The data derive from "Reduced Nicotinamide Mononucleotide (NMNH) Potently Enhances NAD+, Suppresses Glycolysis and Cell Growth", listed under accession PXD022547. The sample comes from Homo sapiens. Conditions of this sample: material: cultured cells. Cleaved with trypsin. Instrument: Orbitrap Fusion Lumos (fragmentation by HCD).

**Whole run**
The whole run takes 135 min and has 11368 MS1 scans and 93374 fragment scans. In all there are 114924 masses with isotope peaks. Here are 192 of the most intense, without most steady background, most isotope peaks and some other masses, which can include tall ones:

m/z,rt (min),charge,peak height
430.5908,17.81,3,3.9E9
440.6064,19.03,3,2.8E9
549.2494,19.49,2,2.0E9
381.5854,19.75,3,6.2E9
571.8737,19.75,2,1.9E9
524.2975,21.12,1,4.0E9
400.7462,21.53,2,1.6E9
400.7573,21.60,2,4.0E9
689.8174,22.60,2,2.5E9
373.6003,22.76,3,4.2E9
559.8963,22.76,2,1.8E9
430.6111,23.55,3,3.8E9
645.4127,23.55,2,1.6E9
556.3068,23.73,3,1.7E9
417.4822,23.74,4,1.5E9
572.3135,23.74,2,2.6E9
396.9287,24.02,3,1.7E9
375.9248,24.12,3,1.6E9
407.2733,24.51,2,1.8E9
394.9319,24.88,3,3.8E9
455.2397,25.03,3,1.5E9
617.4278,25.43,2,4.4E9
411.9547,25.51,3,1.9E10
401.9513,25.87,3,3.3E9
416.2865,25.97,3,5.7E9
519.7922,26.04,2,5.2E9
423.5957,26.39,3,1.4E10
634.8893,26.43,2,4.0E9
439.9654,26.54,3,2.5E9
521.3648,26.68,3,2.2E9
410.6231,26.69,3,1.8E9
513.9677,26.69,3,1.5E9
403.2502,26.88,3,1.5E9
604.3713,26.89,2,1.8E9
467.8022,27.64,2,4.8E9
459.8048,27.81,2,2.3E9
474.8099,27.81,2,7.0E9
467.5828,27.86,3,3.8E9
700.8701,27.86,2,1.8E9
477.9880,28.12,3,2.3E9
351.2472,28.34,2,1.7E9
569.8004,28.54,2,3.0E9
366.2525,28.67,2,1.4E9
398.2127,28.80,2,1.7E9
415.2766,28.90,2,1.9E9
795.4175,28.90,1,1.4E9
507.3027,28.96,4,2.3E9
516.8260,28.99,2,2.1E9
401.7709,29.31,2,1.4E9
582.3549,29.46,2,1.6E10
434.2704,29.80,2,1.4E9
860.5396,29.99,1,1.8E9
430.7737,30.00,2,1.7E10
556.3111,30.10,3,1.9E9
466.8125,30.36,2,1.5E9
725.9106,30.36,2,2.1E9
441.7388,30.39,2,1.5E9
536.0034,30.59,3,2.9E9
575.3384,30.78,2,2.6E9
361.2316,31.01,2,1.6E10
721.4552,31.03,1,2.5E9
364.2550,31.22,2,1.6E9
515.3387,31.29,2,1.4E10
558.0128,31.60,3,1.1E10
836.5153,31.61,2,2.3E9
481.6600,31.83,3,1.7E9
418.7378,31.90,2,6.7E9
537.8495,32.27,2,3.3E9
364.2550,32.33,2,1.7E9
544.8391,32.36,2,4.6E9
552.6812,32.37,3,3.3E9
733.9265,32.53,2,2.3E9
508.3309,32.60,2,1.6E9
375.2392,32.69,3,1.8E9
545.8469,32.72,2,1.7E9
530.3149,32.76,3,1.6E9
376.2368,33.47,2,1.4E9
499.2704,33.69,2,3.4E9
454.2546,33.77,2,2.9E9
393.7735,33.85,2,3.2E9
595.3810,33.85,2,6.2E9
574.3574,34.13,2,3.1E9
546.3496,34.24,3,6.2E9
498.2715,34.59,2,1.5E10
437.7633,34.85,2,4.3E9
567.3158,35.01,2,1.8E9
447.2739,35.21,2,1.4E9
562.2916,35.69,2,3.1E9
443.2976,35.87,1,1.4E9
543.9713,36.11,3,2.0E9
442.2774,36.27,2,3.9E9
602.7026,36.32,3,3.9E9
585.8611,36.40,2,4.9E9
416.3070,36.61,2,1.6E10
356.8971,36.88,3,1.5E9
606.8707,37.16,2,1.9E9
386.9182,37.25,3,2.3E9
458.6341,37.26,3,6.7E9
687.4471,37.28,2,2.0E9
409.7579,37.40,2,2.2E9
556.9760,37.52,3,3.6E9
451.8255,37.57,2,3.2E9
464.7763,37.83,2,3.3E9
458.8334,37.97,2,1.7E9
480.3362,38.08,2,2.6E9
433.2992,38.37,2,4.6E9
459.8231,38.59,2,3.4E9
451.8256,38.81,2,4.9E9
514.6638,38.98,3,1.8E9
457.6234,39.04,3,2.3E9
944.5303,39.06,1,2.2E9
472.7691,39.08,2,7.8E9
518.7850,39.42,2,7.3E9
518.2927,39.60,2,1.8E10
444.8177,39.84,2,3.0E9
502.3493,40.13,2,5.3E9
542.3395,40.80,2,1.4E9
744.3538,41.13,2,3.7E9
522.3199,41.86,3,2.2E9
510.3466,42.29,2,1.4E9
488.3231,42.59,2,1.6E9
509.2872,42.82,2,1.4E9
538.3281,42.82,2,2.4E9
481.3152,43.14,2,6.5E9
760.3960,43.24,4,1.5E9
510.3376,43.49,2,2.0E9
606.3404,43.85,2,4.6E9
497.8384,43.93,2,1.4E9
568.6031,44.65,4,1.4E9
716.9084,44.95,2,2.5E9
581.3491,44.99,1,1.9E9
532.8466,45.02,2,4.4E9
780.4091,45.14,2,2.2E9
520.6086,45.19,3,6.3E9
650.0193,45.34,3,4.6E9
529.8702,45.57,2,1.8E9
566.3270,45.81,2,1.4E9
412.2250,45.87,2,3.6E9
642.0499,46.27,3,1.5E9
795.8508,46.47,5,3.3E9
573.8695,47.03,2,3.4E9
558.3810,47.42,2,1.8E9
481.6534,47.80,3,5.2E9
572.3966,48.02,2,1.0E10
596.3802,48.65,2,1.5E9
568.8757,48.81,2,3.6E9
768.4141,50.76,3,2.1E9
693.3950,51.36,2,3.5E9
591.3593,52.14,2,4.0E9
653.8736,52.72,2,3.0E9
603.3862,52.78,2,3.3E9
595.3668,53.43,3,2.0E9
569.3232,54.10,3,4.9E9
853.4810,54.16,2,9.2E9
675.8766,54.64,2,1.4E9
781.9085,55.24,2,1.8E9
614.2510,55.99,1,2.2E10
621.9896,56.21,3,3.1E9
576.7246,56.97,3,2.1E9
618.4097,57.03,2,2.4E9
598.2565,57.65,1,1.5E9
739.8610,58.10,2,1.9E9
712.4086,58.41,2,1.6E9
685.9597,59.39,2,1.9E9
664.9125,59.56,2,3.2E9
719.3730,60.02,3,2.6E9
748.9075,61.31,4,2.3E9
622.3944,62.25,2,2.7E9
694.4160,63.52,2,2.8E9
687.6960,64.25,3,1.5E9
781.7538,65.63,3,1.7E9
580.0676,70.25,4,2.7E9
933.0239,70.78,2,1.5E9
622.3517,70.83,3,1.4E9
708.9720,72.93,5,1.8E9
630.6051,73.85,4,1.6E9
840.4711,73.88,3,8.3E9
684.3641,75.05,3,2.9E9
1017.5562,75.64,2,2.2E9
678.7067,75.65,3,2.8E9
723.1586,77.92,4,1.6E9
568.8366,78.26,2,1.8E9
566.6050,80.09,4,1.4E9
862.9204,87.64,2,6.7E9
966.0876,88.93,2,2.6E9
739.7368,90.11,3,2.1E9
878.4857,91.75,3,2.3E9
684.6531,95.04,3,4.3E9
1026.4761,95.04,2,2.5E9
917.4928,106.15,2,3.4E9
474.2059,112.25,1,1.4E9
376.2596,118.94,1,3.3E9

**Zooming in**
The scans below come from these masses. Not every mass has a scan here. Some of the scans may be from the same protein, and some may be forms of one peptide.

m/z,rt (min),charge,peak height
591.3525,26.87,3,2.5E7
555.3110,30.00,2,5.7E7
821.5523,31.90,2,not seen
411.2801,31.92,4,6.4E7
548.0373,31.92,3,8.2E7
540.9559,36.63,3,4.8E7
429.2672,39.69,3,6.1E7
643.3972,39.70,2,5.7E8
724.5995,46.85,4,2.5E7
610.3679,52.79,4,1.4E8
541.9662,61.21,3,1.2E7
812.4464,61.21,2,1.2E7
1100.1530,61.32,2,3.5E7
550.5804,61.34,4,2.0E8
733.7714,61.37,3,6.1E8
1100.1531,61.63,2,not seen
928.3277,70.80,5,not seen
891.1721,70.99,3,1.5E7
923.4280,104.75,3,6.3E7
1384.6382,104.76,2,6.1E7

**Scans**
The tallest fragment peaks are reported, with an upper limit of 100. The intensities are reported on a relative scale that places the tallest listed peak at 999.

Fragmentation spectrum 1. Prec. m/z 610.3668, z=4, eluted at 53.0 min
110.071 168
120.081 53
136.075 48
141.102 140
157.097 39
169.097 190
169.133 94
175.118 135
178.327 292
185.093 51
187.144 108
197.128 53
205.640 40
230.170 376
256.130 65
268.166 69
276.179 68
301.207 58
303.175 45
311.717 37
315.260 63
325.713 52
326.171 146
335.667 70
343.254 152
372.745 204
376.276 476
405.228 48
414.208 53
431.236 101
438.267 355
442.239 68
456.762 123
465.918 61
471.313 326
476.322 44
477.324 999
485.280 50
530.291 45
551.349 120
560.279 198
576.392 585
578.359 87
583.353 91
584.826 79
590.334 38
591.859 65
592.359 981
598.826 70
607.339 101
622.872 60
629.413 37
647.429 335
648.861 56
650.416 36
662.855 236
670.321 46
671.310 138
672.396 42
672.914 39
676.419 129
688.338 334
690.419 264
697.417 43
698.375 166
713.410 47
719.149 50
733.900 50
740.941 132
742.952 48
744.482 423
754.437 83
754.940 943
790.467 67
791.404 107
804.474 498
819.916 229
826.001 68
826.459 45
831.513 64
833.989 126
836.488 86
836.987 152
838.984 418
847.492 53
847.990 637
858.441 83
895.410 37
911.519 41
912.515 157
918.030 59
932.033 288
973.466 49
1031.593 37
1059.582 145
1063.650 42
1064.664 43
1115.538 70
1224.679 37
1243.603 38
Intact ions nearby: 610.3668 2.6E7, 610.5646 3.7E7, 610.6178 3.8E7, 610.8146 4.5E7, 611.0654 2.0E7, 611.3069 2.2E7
Putative peptide: [TMT6plex]-IQPEEK[TMT6plex]PVEVSPAVTK[TMT6plex] (prob. 0.99)
Source protein: Spartin (SPART, Q8N0X7)
Interpreted peaks:
- 141.102: internal PA-CO
- 157.097: internal SP-CO
- 169.097: internal PA
- 169.133: internal PV-CO
- 185.093: internal SP
- 197.128: internal PV
- 230.170: cleaved tag
- 256.130: internal SPA
- 268.166: internal PAV
- 315.260: a1
- 326.171: internal PVE
- 343.254: b1
- 372.745: y5²⁺
- 376.276: y1
- 471.313: b2
- 477.324: y2
- 576.392: y3
- 583.353: b6-H2O²⁺
- 592.359: b6²⁺
- 629.413: y4-H2O
- 647.429: y4
- 690.419: b8²⁺
- 744.482: y5
- 754.940: b9²⁺
- 804.474: b10²⁺
- 826.459: b5
- 831.513: y6
- 838.984: b11-H2O²⁺
- 847.990: b11²⁺
- 932.033: b13²⁺
Another precursor seems to contribute: [TMT6plex]-AHIVFDFHQAADGIQEQQR (4+, m/z 610.56): y1 175.118, y2 303.175, y3 431.236, b2 438.267, b3 551.349, y4 560.279, b4 650.416, y5 688.338, y7 858.441, b6 912.515, y8 973.466, b7 1059.582, y10 1115.538, y11 1243.603

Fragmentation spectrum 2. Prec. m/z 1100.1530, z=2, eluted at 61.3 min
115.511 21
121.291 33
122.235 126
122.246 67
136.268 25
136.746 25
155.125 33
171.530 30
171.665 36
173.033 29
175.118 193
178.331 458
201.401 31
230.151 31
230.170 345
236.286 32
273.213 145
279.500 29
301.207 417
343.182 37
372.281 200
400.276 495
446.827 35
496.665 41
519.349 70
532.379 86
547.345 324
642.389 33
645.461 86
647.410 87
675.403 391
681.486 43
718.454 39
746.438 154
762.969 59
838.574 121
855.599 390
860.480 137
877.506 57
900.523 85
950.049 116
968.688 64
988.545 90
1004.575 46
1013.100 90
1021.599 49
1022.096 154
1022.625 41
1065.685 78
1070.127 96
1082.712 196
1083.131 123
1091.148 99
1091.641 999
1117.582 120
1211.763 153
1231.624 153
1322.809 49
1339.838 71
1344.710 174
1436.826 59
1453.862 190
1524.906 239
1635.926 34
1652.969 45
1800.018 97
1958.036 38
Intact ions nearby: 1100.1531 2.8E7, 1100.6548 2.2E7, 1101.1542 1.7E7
Putative peptide: [TMT6plex]-AVFQANQENLPILK[TMT6plex]R (prob. 0.99)
Source protein: Sodium/potassium-transporting ATPase subunit alpha-1 (ATP1A1, P05023)
Interpreted peaks:
- 175.118: y1
- 230.170: cleaved tag
- 273.213: a1
- 301.207: b1
- 372.281: a2
- 400.276: b2
- 519.349: a3
- 532.379: y2
- 547.345: b3
- 645.461: y3
- 647.410: a4
- 675.403: b4
- 681.486: internal PILK[TMT6plex]
- 746.438: b5
- 762.969: y11²⁺
- 838.574: y5-NH3
- 855.599: y5
- 860.480: b6
- 900.523: y13²⁺
- 950.049: y14²⁺
- 968.688: y6
- 988.545: b7
- 1004.575: b14-NH3²⁺
- 1013.100: b14²⁺
- 1065.685: y7-NH3
- 1082.712: y7
- 1091.148: precursor-H2O²⁺
- 1091.641: precursor-NH3²⁺
- 1117.582: b8
- 1211.763: y8
- 1231.624: b9
- 1322.809: y9-NH3
- 1339.838: y9
- 1344.710: b10
- 1436.826: y10-NH3
- 1453.862: y10
- 1524.906: y11
- 1635.926: y12-NH3
- 1652.969: y12
- 1800.018: y13

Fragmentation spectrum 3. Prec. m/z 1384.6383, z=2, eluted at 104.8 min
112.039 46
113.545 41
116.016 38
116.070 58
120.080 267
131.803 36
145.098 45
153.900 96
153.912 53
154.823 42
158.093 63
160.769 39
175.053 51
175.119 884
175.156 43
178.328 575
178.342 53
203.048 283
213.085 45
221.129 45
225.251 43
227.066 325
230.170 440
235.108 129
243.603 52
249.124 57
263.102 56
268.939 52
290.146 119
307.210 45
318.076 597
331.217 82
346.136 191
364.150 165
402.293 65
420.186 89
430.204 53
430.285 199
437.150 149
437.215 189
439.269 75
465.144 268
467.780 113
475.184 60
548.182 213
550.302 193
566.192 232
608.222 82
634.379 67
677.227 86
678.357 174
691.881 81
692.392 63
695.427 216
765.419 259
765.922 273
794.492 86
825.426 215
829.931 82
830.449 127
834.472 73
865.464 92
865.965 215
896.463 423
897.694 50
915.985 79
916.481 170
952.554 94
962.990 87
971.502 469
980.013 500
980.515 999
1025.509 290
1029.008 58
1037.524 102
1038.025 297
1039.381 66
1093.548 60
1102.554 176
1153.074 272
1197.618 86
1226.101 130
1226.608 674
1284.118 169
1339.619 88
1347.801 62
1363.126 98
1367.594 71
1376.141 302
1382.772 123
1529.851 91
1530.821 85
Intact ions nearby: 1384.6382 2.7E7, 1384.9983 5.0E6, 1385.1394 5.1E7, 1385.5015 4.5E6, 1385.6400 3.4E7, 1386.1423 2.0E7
Putative peptide: [Acetyl]-C[Carbamidomethyl]DFTEDQTAEFK[TMT6plex]EAFQLFDR (prob. 0.99)
Source protein: Myosin light polypeptide 6 (MYL6, P60660)
Interpreted peaks:
- 120.080: imm(F)
- 158.093: y1-NH3
- 175.053: a1
- 175.119: y1
- 203.048: b1
- 221.129: internal FT-CO
- 230.170: cleaved tag
- 235.108: internal DF-CO
- 249.124: internal FT
- 263.102: internal DF
- 290.146: y2
- 318.076: b2
- 364.150: internal DFT
- 420.186: y3-NH3
- 437.150: a3
- 437.215: y3
- 465.144: b3
- 548.182: b4-H2O
- 550.302: y4
- 566.192: b4
- 634.379: internal EFK[TMT6plex]
- 677.227: b5-H2O
- 678.357: y5
- 765.419: y10²⁺
- 765.922: y10²⁺+i
- 825.426: y6
- 829.931: y11²⁺
- 865.464: y12²⁺
- 896.463: y7
- 915.985: y13²⁺
- 916.481: y13²⁺+i
- 971.502: y14-NH3²⁺
- 980.013: y14²⁺
- 980.515: y14²⁺+i
- 1025.509: y8
- 1029.008: y15-NH3²⁺
- 1037.524: y15²⁺
- 1039.381: b8
- 1093.548: y16-NH3²⁺
- 1226.101: y18²⁺
- 1376.141: precursor-NH3²⁺
- 1382.772: y9
- 1529.851: y10

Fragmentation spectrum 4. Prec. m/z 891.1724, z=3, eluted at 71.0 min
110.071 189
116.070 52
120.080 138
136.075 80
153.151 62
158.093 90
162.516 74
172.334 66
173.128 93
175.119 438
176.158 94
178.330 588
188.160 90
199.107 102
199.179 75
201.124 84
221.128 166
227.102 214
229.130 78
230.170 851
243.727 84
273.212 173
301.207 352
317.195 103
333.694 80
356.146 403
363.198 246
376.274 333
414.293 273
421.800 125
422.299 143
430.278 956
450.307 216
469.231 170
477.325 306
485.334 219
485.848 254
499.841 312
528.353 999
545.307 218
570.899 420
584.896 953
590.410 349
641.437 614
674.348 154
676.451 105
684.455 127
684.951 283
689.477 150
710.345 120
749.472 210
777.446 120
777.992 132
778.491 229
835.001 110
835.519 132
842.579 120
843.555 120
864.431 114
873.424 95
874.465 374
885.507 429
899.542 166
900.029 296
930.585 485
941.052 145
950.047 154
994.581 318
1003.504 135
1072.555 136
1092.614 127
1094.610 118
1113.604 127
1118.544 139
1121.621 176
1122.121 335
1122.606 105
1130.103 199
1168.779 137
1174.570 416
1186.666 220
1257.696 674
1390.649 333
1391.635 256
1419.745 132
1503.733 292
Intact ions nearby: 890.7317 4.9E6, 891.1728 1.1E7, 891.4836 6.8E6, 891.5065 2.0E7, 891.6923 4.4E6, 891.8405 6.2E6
Putative peptide: [TMT6plex]-AIAK[TMT6plex]GVGIISEGNETVEDIAAR (prob. 0.99)
Source protein: Sodium/potassium-transporting ATPase subunit alpha-1 (ATP1A1, P05023) (or a close relative)
Interpreted peaks:
- 158.093: y1-NH3
- 173.128: internal IS-CO
- 175.119: y1
- 201.124: internal IS
- 229.130: y2-NH3
- 230.170: cleaved tag
- 273.212: a1
- 301.207: b1
- 317.195: y3
- 414.293: b2
- 421.800: b4²⁺
- 430.278: y4
- 450.307: b5²⁺
- 485.334: b3
- 499.841: b6²⁺
- 528.353: b7²⁺
- 545.307: y5
- 584.896: b8²⁺
- 641.437: b9²⁺
- 674.348: y6
- 676.451: b10-NH3²⁺
- 684.951: b10²⁺
- 749.472: b11²⁺
- 777.992: b12²⁺
- 778.491: b12²⁺+i
- 835.001: b13²⁺
- 842.579: b4
- 874.465: y8
- 885.507: precursor-NH3³⁺
- 899.542: b14²⁺
- 941.052: b15-H2O²⁺
- 950.047: b15²⁺
- 1003.504: y9
- 1121.621: b18²⁺
- 1122.121: b18²⁺+i
- 1168.779: b8
- 1174.570: y11
- 1390.649: y13
- 1503.733: y14

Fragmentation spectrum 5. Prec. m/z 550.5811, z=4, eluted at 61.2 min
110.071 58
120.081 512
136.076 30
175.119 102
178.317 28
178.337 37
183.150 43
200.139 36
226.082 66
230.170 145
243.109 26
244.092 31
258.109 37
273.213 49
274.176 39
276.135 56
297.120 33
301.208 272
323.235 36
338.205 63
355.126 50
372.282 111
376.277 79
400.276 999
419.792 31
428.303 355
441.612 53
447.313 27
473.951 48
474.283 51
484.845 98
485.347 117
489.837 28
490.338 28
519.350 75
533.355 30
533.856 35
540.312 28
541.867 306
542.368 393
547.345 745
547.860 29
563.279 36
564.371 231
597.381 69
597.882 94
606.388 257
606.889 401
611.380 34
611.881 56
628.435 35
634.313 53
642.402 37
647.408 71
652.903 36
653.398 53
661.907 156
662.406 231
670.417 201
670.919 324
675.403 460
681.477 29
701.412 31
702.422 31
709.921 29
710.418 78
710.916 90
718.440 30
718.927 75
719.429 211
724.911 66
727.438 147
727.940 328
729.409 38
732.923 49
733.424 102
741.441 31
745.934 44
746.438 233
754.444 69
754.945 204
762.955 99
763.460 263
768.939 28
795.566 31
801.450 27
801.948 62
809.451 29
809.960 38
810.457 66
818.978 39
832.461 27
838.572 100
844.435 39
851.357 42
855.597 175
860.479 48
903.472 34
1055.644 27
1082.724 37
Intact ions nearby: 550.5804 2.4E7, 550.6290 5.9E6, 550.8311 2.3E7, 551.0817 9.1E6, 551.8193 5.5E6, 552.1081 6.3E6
Same neutral mass as scan 2, in a different charge state and at about the same time. The peaks in common include that scan's b3, b4, b5, b6, y1, y5, y7 and y11²⁺.
Putative peptide: [TMT6plex]-AVFQANQENLPILK[TMT6plex]R (prob. 0.99)
Source protein: Sodium/potassium-transporting ATPase subunit alpha-1 (ATP1A1, P05023)
Interpreted peaks:
- 120.081: imm(F)
- 175.119: y1
- 226.082: internal EN-H2O
- 230.170: cleaved tag
- 243.109: internal NQ
- 244.092: internal EN
- 258.109: internal QE
- 273.213: a1
- 276.135: internal FQ
- 301.208: b1
- 323.235: y3²⁺
- 372.282: a2
- 400.276: b2
- 419.792: y5-NH3²⁺
- 428.303: y5²⁺
- 484.845: y6²⁺
- 485.347: y6²⁺+i
- 519.350: a3
- 533.355: y7-NH3²⁺
- 533.856: y7-NH3²⁺+i
- 541.867: y7²⁺
- 542.368: y7²⁺+i
- 547.345: b3
- 597.381: y8-H2O²⁺
- 597.882: y8-H2O²⁺+i
- 606.388: y8²⁺
- 628.435: y3-NH3
- 647.408: a4
- 661.907: y9-NH3²⁺
- 662.406: y9-NH3²⁺+i
- 670.417: y9²⁺
- 670.919: y9²⁺+i
- 675.403: b4
- 718.440: y10-H2O²⁺
- 718.927: y10-NH3²⁺
- 727.438: y10²⁺
- 729.409: b5-NH3
- 746.438: b5
- 754.444: y11-NH3²⁺
- 762.955: y11²⁺
- 838.572: y5-NH3
- 855.597: y5
- 860.479: b6
- 1082.724: y7

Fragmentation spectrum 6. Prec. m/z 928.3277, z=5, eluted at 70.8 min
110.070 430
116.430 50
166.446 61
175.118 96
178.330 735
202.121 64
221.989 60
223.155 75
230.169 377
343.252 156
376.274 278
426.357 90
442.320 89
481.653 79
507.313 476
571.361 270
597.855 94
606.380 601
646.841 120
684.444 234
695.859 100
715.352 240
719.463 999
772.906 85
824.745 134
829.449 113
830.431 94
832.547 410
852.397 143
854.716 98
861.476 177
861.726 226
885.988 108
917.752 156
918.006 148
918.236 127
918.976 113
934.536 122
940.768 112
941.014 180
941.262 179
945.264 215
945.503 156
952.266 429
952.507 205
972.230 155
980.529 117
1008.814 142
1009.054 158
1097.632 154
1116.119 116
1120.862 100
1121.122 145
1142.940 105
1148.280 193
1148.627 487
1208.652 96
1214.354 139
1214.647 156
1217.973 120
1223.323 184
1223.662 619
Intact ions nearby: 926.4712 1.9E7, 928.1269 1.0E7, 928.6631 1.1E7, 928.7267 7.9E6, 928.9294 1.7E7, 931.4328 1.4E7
Putative peptide: [TMT6plex]-IVEIPFNSTNK[TMT6plex]YQLSIHK[TMT6plex]NPNTSEPQHLLVMK[TMT6plex] at M+1 (prob. 0.85)
Source protein: Sodium/potassium-transporting ATPase subunit alpha-1 (ATP1A1, P05023)
Interpreted peaks:
- 110.070: imm(H)
- 230.169: cleaved tag
- 343.252: b1
- 376.274: y1
- 442.320: b2
- 507.313: y2
- 571.361: b3
- 597.855: y8²⁺
- 606.380: y3
- 684.444: b4
- 719.463: y4
- 832.547: y5
- 972.230: b19³⁺
- 1223.323: b26³⁺
- 1223.662: b26³⁺+i

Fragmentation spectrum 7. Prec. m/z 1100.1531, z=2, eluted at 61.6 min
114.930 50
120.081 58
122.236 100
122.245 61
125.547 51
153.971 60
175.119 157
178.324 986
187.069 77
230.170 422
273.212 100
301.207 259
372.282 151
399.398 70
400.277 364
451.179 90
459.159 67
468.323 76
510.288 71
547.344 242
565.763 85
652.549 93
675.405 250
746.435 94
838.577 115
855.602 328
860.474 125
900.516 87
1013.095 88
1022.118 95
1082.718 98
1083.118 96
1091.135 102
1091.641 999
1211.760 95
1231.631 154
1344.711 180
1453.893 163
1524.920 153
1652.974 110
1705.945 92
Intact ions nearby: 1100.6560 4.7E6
The same precursor as scan 2 and at about the same time. Shared peaks include that scan's y1, y5, y7, y8, y10, y11, y12 and y13²⁺.
Putative peptide: [TMT6plex]-AVFQANQENLPILK[TMT6plex]R (prob. 0.99)
Source protein: Sodium/potassium-transporting ATPase subunit alpha-1 (ATP1A1, P05023)
Interpreted peaks:
- 120.081: imm(F)
- 175.119: y1
- 230.170: cleaved tag
- 273.212: a1
- 301.207: b1
- 372.282: a2
- 400.277: b2
- 547.344: b3
- 675.405: b4
- 746.435: b5
- 838.577: y5-NH3
- 855.602: y5
- 860.474: b6
- 900.516: y13²⁺
- 1013.095: b14²⁺
- 1082.718: y7
- 1091.135: precursor-H2O²⁺
- 1091.641: precursor-NH3²⁺
- 1211.760: y8
- 1231.631: b9
- 1344.711: b10
- 1453.893: y10
- 1524.920: y11
- 1652.974: y12

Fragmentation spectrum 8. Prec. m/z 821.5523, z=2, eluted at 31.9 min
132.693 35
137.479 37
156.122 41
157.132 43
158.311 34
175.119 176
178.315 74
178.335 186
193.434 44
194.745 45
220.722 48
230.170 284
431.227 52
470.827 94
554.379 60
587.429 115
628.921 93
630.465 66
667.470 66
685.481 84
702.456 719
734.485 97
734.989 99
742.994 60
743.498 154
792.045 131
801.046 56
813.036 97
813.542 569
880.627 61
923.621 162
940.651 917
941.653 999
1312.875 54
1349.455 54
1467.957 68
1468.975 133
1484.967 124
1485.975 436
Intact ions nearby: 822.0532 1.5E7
Putative peptide: [TMT6plex]-K[TMT6plex]DPVK[TMT6plex]IVR (prob. 0.75)
Source protein: Malignant T-cell-amplified sequence 1 (MCTS1, Q9ULC4) (or a close relative), if the peptide is right
Interpreted peaks:
- 175.119: y1
- 230.170: cleaved tag
- 470.827: y6²⁺
- 587.429: b1
- 667.470: internal PVK[TMT6plex]I
- 702.456: b2
- 813.036: precursor-NH3²⁺
- 923.621: y6-NH3
- 940.651: y6
- 941.653: y6+i

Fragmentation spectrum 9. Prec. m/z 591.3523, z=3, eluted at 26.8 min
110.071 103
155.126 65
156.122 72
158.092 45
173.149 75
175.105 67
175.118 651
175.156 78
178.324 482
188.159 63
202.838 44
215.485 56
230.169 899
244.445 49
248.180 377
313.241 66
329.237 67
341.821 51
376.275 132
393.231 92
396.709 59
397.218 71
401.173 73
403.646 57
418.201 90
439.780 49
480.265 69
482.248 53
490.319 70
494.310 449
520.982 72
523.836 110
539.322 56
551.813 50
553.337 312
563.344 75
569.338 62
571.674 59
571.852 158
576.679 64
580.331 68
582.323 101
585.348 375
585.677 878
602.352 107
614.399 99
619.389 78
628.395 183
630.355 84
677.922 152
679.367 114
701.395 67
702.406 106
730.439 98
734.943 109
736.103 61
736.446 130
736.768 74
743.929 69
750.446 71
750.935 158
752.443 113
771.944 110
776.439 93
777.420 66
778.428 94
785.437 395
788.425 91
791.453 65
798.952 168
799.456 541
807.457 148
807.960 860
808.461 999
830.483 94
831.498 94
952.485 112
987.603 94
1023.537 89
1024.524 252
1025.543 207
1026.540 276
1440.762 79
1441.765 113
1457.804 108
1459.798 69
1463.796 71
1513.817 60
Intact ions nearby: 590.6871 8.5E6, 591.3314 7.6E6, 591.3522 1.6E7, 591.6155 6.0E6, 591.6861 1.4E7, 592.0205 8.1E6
Putative peptide: NPK[TMT6plex]TDK[TMT6plex]LVNER (prob. 0.99)
Source protein: Sodium/potassium-transporting ATPase subunit alpha-1 (ATP1A1, P05023)
Interpreted peaks:
- 158.092: y1-NH3
- 175.118: y1
- 230.169: cleaved tag
- 401.173: y3-NH3
- 418.201: y3
- 494.310: y6²⁺
- 520.982: y9³⁺
- 553.337: y10³⁺
- 563.344: b6-NH3²⁺
- 571.852: b6²⁺
- 585.348: precursor-H2O³⁺
- 585.677: precursor-NH3³⁺
- 602.352: y8²⁺
- 619.389: b7-H2O²⁺
- 628.395: b7²⁺
- 630.355: y5
- 677.922: b8²⁺
- 734.943: b9²⁺
- 785.437: b5
- 799.456: b10²⁺
- 987.603: y6

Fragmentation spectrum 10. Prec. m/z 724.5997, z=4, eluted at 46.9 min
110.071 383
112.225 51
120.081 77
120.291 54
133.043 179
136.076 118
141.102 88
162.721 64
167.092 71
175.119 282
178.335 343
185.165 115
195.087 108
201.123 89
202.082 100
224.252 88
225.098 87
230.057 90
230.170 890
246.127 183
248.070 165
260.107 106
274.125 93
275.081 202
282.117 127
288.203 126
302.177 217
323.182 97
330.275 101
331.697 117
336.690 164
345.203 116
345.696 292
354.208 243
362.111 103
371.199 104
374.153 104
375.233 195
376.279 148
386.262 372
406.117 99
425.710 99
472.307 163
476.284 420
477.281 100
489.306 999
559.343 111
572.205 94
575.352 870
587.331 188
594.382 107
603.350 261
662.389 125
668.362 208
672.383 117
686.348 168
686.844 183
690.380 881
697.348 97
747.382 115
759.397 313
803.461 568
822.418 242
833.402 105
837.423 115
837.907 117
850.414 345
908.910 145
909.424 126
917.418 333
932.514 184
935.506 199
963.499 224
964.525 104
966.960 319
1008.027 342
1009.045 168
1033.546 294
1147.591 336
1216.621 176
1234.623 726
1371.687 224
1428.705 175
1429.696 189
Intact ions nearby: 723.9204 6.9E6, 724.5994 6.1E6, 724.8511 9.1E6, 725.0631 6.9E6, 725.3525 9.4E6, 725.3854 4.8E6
Putative peptide: MK[TMT6plex]NSC[Carbamidomethyl]IVC[Carbamidomethyl]NMGHSNTEIDVTSLR (prob. 0.99)
Source protein: S-adenosylhomocysteine hydrolase-like protein 1 (AHCYL1, O43865)
Interpreted peaks:
- 110.071: imm(H)
- 133.043: imm(C(cam))
- 167.092: internal GH-CO
- 175.119: y1
- 195.087: internal GH
- 201.123: internal VT
- 202.082: internal NS
- 225.098: internal HS
- 230.170: cleaved tag
- 246.127: internal C[Carbamidomethyl]I-CO
- 248.070: internal SC[Carbamidomethyl]
- 260.107: internal VC[Carbamidomethyl]
- 274.125: internal C[Carbamidomethyl]I
- 275.081: internal C[Carbamidomethyl]N
- 288.203: y2
- 302.177: b3²⁺
- 336.690: b4-H2O²⁺
- 345.696: b4²⁺
- 362.111: internal NSC[Carbamidomethyl]
- 375.233: y3
- 425.710: b5²⁺
- 472.307: internal K[TMT6plex]N
- 476.284: y4
- 489.306: b2
- 559.343: internal K[TMT6plex]NS
- 575.352: y5
- 603.350: b3
- 662.389: a4
- 686.348: y12²⁺
- 686.844: y12²⁺+i
- 690.380: b4
- 803.461: y7
- 822.418: a5
- 850.414: b5
- 908.910: y16-NH3²⁺
- 917.418: y16²⁺
- 932.514: y8
- 935.506: a6
- 963.499: b6
- 966.960: y17²⁺
- 1033.546: y9
- 1147.591: y10
- 1216.621: y11-H2O
- 1234.623: y11
- 1371.687: y12
- 1428.705: y13

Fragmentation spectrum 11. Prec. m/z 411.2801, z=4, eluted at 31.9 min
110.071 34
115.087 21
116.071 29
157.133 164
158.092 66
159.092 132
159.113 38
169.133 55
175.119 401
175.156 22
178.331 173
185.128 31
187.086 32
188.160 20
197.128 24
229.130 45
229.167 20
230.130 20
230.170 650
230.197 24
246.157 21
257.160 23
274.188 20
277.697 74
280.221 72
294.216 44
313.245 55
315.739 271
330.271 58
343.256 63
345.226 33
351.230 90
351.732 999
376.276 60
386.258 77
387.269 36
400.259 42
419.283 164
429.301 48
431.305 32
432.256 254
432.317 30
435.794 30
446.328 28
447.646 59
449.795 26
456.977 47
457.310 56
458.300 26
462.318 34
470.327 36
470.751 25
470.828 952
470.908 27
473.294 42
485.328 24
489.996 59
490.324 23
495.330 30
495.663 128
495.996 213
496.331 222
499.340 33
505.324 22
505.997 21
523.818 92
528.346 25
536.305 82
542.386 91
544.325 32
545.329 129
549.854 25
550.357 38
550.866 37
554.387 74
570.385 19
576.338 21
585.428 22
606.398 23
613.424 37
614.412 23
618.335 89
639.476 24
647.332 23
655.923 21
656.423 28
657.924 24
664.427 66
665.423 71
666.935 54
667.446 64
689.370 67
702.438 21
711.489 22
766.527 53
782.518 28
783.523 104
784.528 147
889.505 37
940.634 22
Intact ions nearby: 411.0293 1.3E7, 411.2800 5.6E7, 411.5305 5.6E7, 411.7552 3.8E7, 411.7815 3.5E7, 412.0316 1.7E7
Putative peptide: [TMT6plex]-K[TMT6plex]DPVK[TMT6plex]IVR (prob. 0.99)
Source protein: Malignant T-cell-amplified sequence 1 (MCTS1, Q9ULC4) (or a close relative)
Interpreted peaks:
- 158.092: y1-NH3
- 175.119: y1
- 230.170: cleaved tag
- 257.160: y2-NH3
- 274.188: y2
- 294.216: b1²⁺
- 351.732: b2²⁺
- 387.269: y3
- 400.259: b3²⁺
- 419.283: b5³⁺
- 449.795: b4²⁺
- 456.977: b6³⁺
- 457.310: b6³⁺+i
- 462.318: y6-NH3²⁺
- 470.828: y6²⁺
- 489.996: b7³⁺
- 528.346: y7²⁺
- 554.387: internal PVK[TMT6plex]
- 940.634: y6

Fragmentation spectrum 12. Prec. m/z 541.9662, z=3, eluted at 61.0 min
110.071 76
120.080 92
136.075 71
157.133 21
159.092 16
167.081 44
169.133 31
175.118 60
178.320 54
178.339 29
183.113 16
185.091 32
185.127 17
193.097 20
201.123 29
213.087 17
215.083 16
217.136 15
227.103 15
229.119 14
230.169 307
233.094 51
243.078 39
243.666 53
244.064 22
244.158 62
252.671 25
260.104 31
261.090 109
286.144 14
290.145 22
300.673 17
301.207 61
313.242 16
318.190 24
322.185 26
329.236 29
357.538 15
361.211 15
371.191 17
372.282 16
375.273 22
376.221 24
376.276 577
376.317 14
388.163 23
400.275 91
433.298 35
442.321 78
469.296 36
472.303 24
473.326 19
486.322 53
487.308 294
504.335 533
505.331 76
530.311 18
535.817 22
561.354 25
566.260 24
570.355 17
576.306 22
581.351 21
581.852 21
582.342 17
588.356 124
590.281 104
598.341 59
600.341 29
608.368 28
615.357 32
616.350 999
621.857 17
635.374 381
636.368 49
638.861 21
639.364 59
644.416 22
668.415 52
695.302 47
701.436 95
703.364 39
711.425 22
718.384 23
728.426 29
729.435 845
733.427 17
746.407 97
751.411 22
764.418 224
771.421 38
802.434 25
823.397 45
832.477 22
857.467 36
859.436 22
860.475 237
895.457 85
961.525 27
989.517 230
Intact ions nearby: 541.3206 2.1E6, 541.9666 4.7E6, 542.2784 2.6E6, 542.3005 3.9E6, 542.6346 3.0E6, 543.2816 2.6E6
Putative peptide: [TMT6plex]-AVSEIMEMQK[TMT6plex] (prob. 0.99)
Source protein: Isoform 4 of Inhibitor of nuclear factor kappa-B kinase-interacting protein (IKBIP, Q70UQ0-4)
Interpreted peaks:
- 230.169: cleaved tag
- 233.094: internal ME-CO
- 243.078: internal ME-H2O
- 244.158: y2-NH3²⁺
- 252.671: y2²⁺
- 260.104: internal MQ
- 261.090: internal ME
- 301.207: b1
- 318.190: y3²⁺
- 372.282: a2
- 376.276: y1
- 400.275: b2
- 469.296: b3-H2O
- 486.322: y2-H2O
- 487.308: b3
- 504.335: y2
- 588.356: a4
- 598.341: b4-H2O
- 616.350: b4
- 635.374: y3
- 701.436: a5
- 711.425: b5-H2O
- 729.435: b5
- 746.407: y4-H2O
- 764.418: y4
- 832.477: a6
- 860.475: b6
- 895.457: y5
- 961.525: a7
- 989.517: b7

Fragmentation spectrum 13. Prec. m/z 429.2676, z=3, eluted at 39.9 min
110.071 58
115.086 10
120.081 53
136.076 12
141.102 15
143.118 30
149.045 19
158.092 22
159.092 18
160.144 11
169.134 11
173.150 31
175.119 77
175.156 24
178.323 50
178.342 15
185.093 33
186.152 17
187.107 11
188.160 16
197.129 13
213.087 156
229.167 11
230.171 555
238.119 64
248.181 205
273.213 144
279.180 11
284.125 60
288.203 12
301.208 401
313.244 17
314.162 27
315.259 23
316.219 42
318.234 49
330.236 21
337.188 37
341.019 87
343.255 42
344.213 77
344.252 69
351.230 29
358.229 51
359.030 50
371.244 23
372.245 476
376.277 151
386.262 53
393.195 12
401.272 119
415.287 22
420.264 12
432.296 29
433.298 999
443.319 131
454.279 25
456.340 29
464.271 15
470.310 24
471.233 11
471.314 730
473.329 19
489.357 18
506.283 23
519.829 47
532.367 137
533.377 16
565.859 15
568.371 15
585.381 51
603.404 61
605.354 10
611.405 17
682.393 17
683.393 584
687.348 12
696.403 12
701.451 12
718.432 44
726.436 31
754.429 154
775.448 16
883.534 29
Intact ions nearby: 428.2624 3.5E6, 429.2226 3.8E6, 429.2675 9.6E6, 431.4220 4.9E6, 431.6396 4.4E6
Putative peptide: [TMT6plex]-AAVPDAVGK[TMT6plex] (prob. 0.99)
Source protein: Sodium/potassium-transporting ATPase subunit alpha-1 (ATP1A1, P05023) (or a close relative)
Interpreted peaks:
- 169.134: internal VP-CO
- 185.093: internal PD-CO
- 197.129: internal VP
- 213.087: internal PD
- 230.171: cleaved tag
- 273.213: a1
- 284.125: internal PDA
- 301.208: b1
- 344.252: a2
- 372.245: b2
- 376.277: y1
- 415.287: y2-H2O
- 433.298: y2
- 443.319: a3
- 471.314: b3
- 532.367: y3
- 568.371: b4
- 603.404: y4
- 683.393: b5
- 718.432: y5
- 726.436: a6
- 754.429: b6

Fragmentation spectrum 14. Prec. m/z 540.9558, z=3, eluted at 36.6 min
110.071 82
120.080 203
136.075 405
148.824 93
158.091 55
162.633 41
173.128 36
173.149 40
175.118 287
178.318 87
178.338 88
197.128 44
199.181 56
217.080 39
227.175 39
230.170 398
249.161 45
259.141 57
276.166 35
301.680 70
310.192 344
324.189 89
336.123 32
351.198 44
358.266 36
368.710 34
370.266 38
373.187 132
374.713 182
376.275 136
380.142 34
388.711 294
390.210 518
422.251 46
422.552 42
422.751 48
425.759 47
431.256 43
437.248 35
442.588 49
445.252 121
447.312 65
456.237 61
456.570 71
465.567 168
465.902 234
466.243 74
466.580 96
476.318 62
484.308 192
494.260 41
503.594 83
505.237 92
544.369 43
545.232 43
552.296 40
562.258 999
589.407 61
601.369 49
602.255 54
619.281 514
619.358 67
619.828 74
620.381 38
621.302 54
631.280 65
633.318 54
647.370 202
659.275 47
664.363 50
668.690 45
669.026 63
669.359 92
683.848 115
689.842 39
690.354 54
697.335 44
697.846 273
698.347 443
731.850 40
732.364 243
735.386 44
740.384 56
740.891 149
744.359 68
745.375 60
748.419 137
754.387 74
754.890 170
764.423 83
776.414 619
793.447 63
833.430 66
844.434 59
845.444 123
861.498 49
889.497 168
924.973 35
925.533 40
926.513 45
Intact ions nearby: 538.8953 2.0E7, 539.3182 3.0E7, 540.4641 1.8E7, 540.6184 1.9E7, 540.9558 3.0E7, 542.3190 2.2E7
Putative peptide: none found

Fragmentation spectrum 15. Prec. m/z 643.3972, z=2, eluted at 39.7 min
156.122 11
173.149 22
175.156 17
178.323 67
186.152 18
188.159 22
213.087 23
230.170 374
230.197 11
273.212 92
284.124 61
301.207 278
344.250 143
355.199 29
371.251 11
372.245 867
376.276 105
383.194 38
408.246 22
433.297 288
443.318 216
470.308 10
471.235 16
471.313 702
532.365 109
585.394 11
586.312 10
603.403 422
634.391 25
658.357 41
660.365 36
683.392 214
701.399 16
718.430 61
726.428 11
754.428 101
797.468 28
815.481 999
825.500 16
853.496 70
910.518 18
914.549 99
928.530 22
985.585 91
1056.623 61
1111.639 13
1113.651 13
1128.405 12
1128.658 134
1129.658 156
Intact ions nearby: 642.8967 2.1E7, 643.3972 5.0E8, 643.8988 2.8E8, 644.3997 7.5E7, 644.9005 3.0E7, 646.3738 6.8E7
The same neutral mass as scan 13, at another charge and at about the same time. Shared peaks include scan 13's b3, b5, b6, y1, y2, y3, y4 and y5.
Putative peptide: [TMT6plex]-AAVPDAVGK[TMT6plex] (prob. 0.99)
Source protein: Sodium/potassium-transporting ATPase subunit alpha-1 (ATP1A1, P05023) (or a close relative)
Interpreted peaks:
- 213.087: internal PD
- 230.170: cleaved tag
- 273.212: a1
- 284.124: internal PDA
- 301.207: b1
- 344.250: a2
- 372.245: b2
- 376.276: y1
- 383.194: internal AVPD
- 408.246: y6²⁺
- 433.297: y2
- 443.318: a3
- 471.313: b3
- 532.365: y3
- 585.394: y4-H2O
- 603.403: y4
- 634.391: precursor-H2O²⁺
- 683.392: b5
- 701.399: y5-NH3
- 718.430: y5
- 754.428: b6
- 797.468: y6-H2O
- 815.481: y6
- 825.500: a7
- 853.496: b7
- 910.518: b8
- 914.549: y7
- 985.585: y8

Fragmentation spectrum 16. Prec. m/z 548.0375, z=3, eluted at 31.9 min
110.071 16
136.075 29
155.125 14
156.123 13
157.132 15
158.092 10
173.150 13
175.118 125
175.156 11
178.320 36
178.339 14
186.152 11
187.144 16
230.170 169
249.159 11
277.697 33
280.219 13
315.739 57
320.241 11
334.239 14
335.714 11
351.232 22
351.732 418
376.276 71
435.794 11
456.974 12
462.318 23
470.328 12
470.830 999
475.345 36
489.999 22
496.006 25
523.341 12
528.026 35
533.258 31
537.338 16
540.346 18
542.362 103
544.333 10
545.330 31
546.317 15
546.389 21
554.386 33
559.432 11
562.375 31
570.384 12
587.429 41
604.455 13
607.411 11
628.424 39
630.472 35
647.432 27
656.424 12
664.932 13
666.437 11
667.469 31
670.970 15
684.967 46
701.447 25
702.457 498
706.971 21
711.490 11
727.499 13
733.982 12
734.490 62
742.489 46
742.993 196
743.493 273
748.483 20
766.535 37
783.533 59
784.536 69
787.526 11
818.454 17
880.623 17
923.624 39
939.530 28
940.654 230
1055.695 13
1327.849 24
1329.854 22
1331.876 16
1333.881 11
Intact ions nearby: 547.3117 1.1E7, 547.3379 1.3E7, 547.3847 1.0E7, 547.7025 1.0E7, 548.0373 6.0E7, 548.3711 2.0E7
Same neutral mass as scan 11, in a different charge state and at about the same time. The peaks in common include scan 11's b2²⁺, y1, y6 and y6²⁺.
Putative peptide: [TMT6plex]-K[TMT6plex]DPVK[TMT6plex]IVR (prob. 0.99)
Source protein: Malignant T-cell-amplified sequence 1 (MCTS1, Q9ULC4) (or a close relative)
Interpreted peaks:
- 158.092: y1-NH3
- 175.118: y1
- 230.170: cleaved tag
- 351.732: b2²⁺
- 462.318: y6-NH3²⁺
- 470.830: y6²⁺
- 542.362: precursor-NH3³⁺
- 554.386: internal PVK[TMT6plex]
- 559.432: a1
- 587.429: b1
- 628.424: b5²⁺
- 667.469: internal PVK[TMT6plex]I
- 684.967: b6²⁺
- 702.457: b2
- 727.499: y4-NH3
- 734.490: b7²⁺
- 766.535: internal PVK[TMT6plex]IV
- 923.624: y6-NH3
- 940.654: y6
- 1055.695: y7

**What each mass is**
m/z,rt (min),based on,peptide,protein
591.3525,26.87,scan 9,NPK[TMT6plex]TDK[TMT6plex]LVNER,ATP1A1
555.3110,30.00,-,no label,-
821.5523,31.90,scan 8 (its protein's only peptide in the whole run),[TMT6plex]-K[TMT6plex]DPVK[TMT6plex]IVR (uncertain),"MCTS1 (or a close relative), if the peptide is right (rests on one peptide)"
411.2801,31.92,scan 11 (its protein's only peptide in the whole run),[TMT6plex]-K[TMT6plex]DPVK[TMT6plex]IVR,MCTS1 (or a close relative) (rests on one peptide)
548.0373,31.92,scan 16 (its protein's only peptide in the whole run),[TMT6plex]-K[TMT6plex]DPVK[TMT6plex]IVR,MCTS1 (or a close relative) (rests on one peptide)
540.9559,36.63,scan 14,no label,-
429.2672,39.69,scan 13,[TMT6plex]-AAVPDAVGK[TMT6plex],ATP1A1 (or a close relative)
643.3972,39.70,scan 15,[TMT6plex]-AAVPDAVGK[TMT6plex],ATP1A1 (or a close relative)
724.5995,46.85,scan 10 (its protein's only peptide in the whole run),MK[TMT6plex]NSC[Carbamidomethyl]IVC[Carbamidomethyl]NMGHSNTEIDVTSLR,AHCYL1 (rests on one peptide)
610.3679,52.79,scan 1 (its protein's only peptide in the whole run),[TMT6plex]-IQPEEK[TMT6plex]PVEVSPAVTK[TMT6plex],SPART (rests on one peptide)
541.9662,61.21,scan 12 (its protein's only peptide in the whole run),[TMT6plex]-AVSEIMEMQK[TMT6plex],IKBIP (rests on one peptide)
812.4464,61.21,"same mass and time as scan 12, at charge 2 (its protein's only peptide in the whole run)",[TMT6plex]-AVSEIMEMQK[TMT6plex],IKBIP (rests on one peptide)
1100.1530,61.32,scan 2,[TMT6plex]-AVFQANQENLPILK[TMT6plex]R,ATP1A1
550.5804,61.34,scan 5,[TMT6plex]-AVFQANQENLPILK[TMT6plex]R,ATP1A1
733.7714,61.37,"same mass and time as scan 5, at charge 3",[TMT6plex]-AVFQANQENLPILK[TMT6plex]R,ATP1A1
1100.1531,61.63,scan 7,[TMT6plex]-AVFQANQENLPILK[TMT6plex]R,ATP1A1
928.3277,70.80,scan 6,[TMT6plex]-IVEIPFNSTNK[TMT6plex]YQLSIHK[TMT6plex]NPNTSEPQHLLVMK[TMT6plex] at M+1,ATP1A1
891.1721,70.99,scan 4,[TMT6plex]-AIAK[TMT6plex]GVGIISEGNETVEDIAAR,ATP1A1 (or a close relative)
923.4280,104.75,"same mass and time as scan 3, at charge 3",[Acetyl]-C[Carbamidomethyl]DFTEDQTAEFK[TMT6plex]EAFQLFDR,MYL6
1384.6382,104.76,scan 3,[Acetyl]-C[Carbamidomethyl]DFTEDQTAEFK[TMT6plex]EAFQLFDR,MYL6

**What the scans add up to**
- Scans 2, 4, 5, 6, 7, 9, 13 and 15: 5 peptides of Sodium/potassium-transporting ATPase subunit alpha-1 (ATP1A1, P05023). These scans cover residues 431-445, 477-508, 597-605, 626-647 and 838-848 of its 1023 residues. 2 of the peptides could also come from a close relative.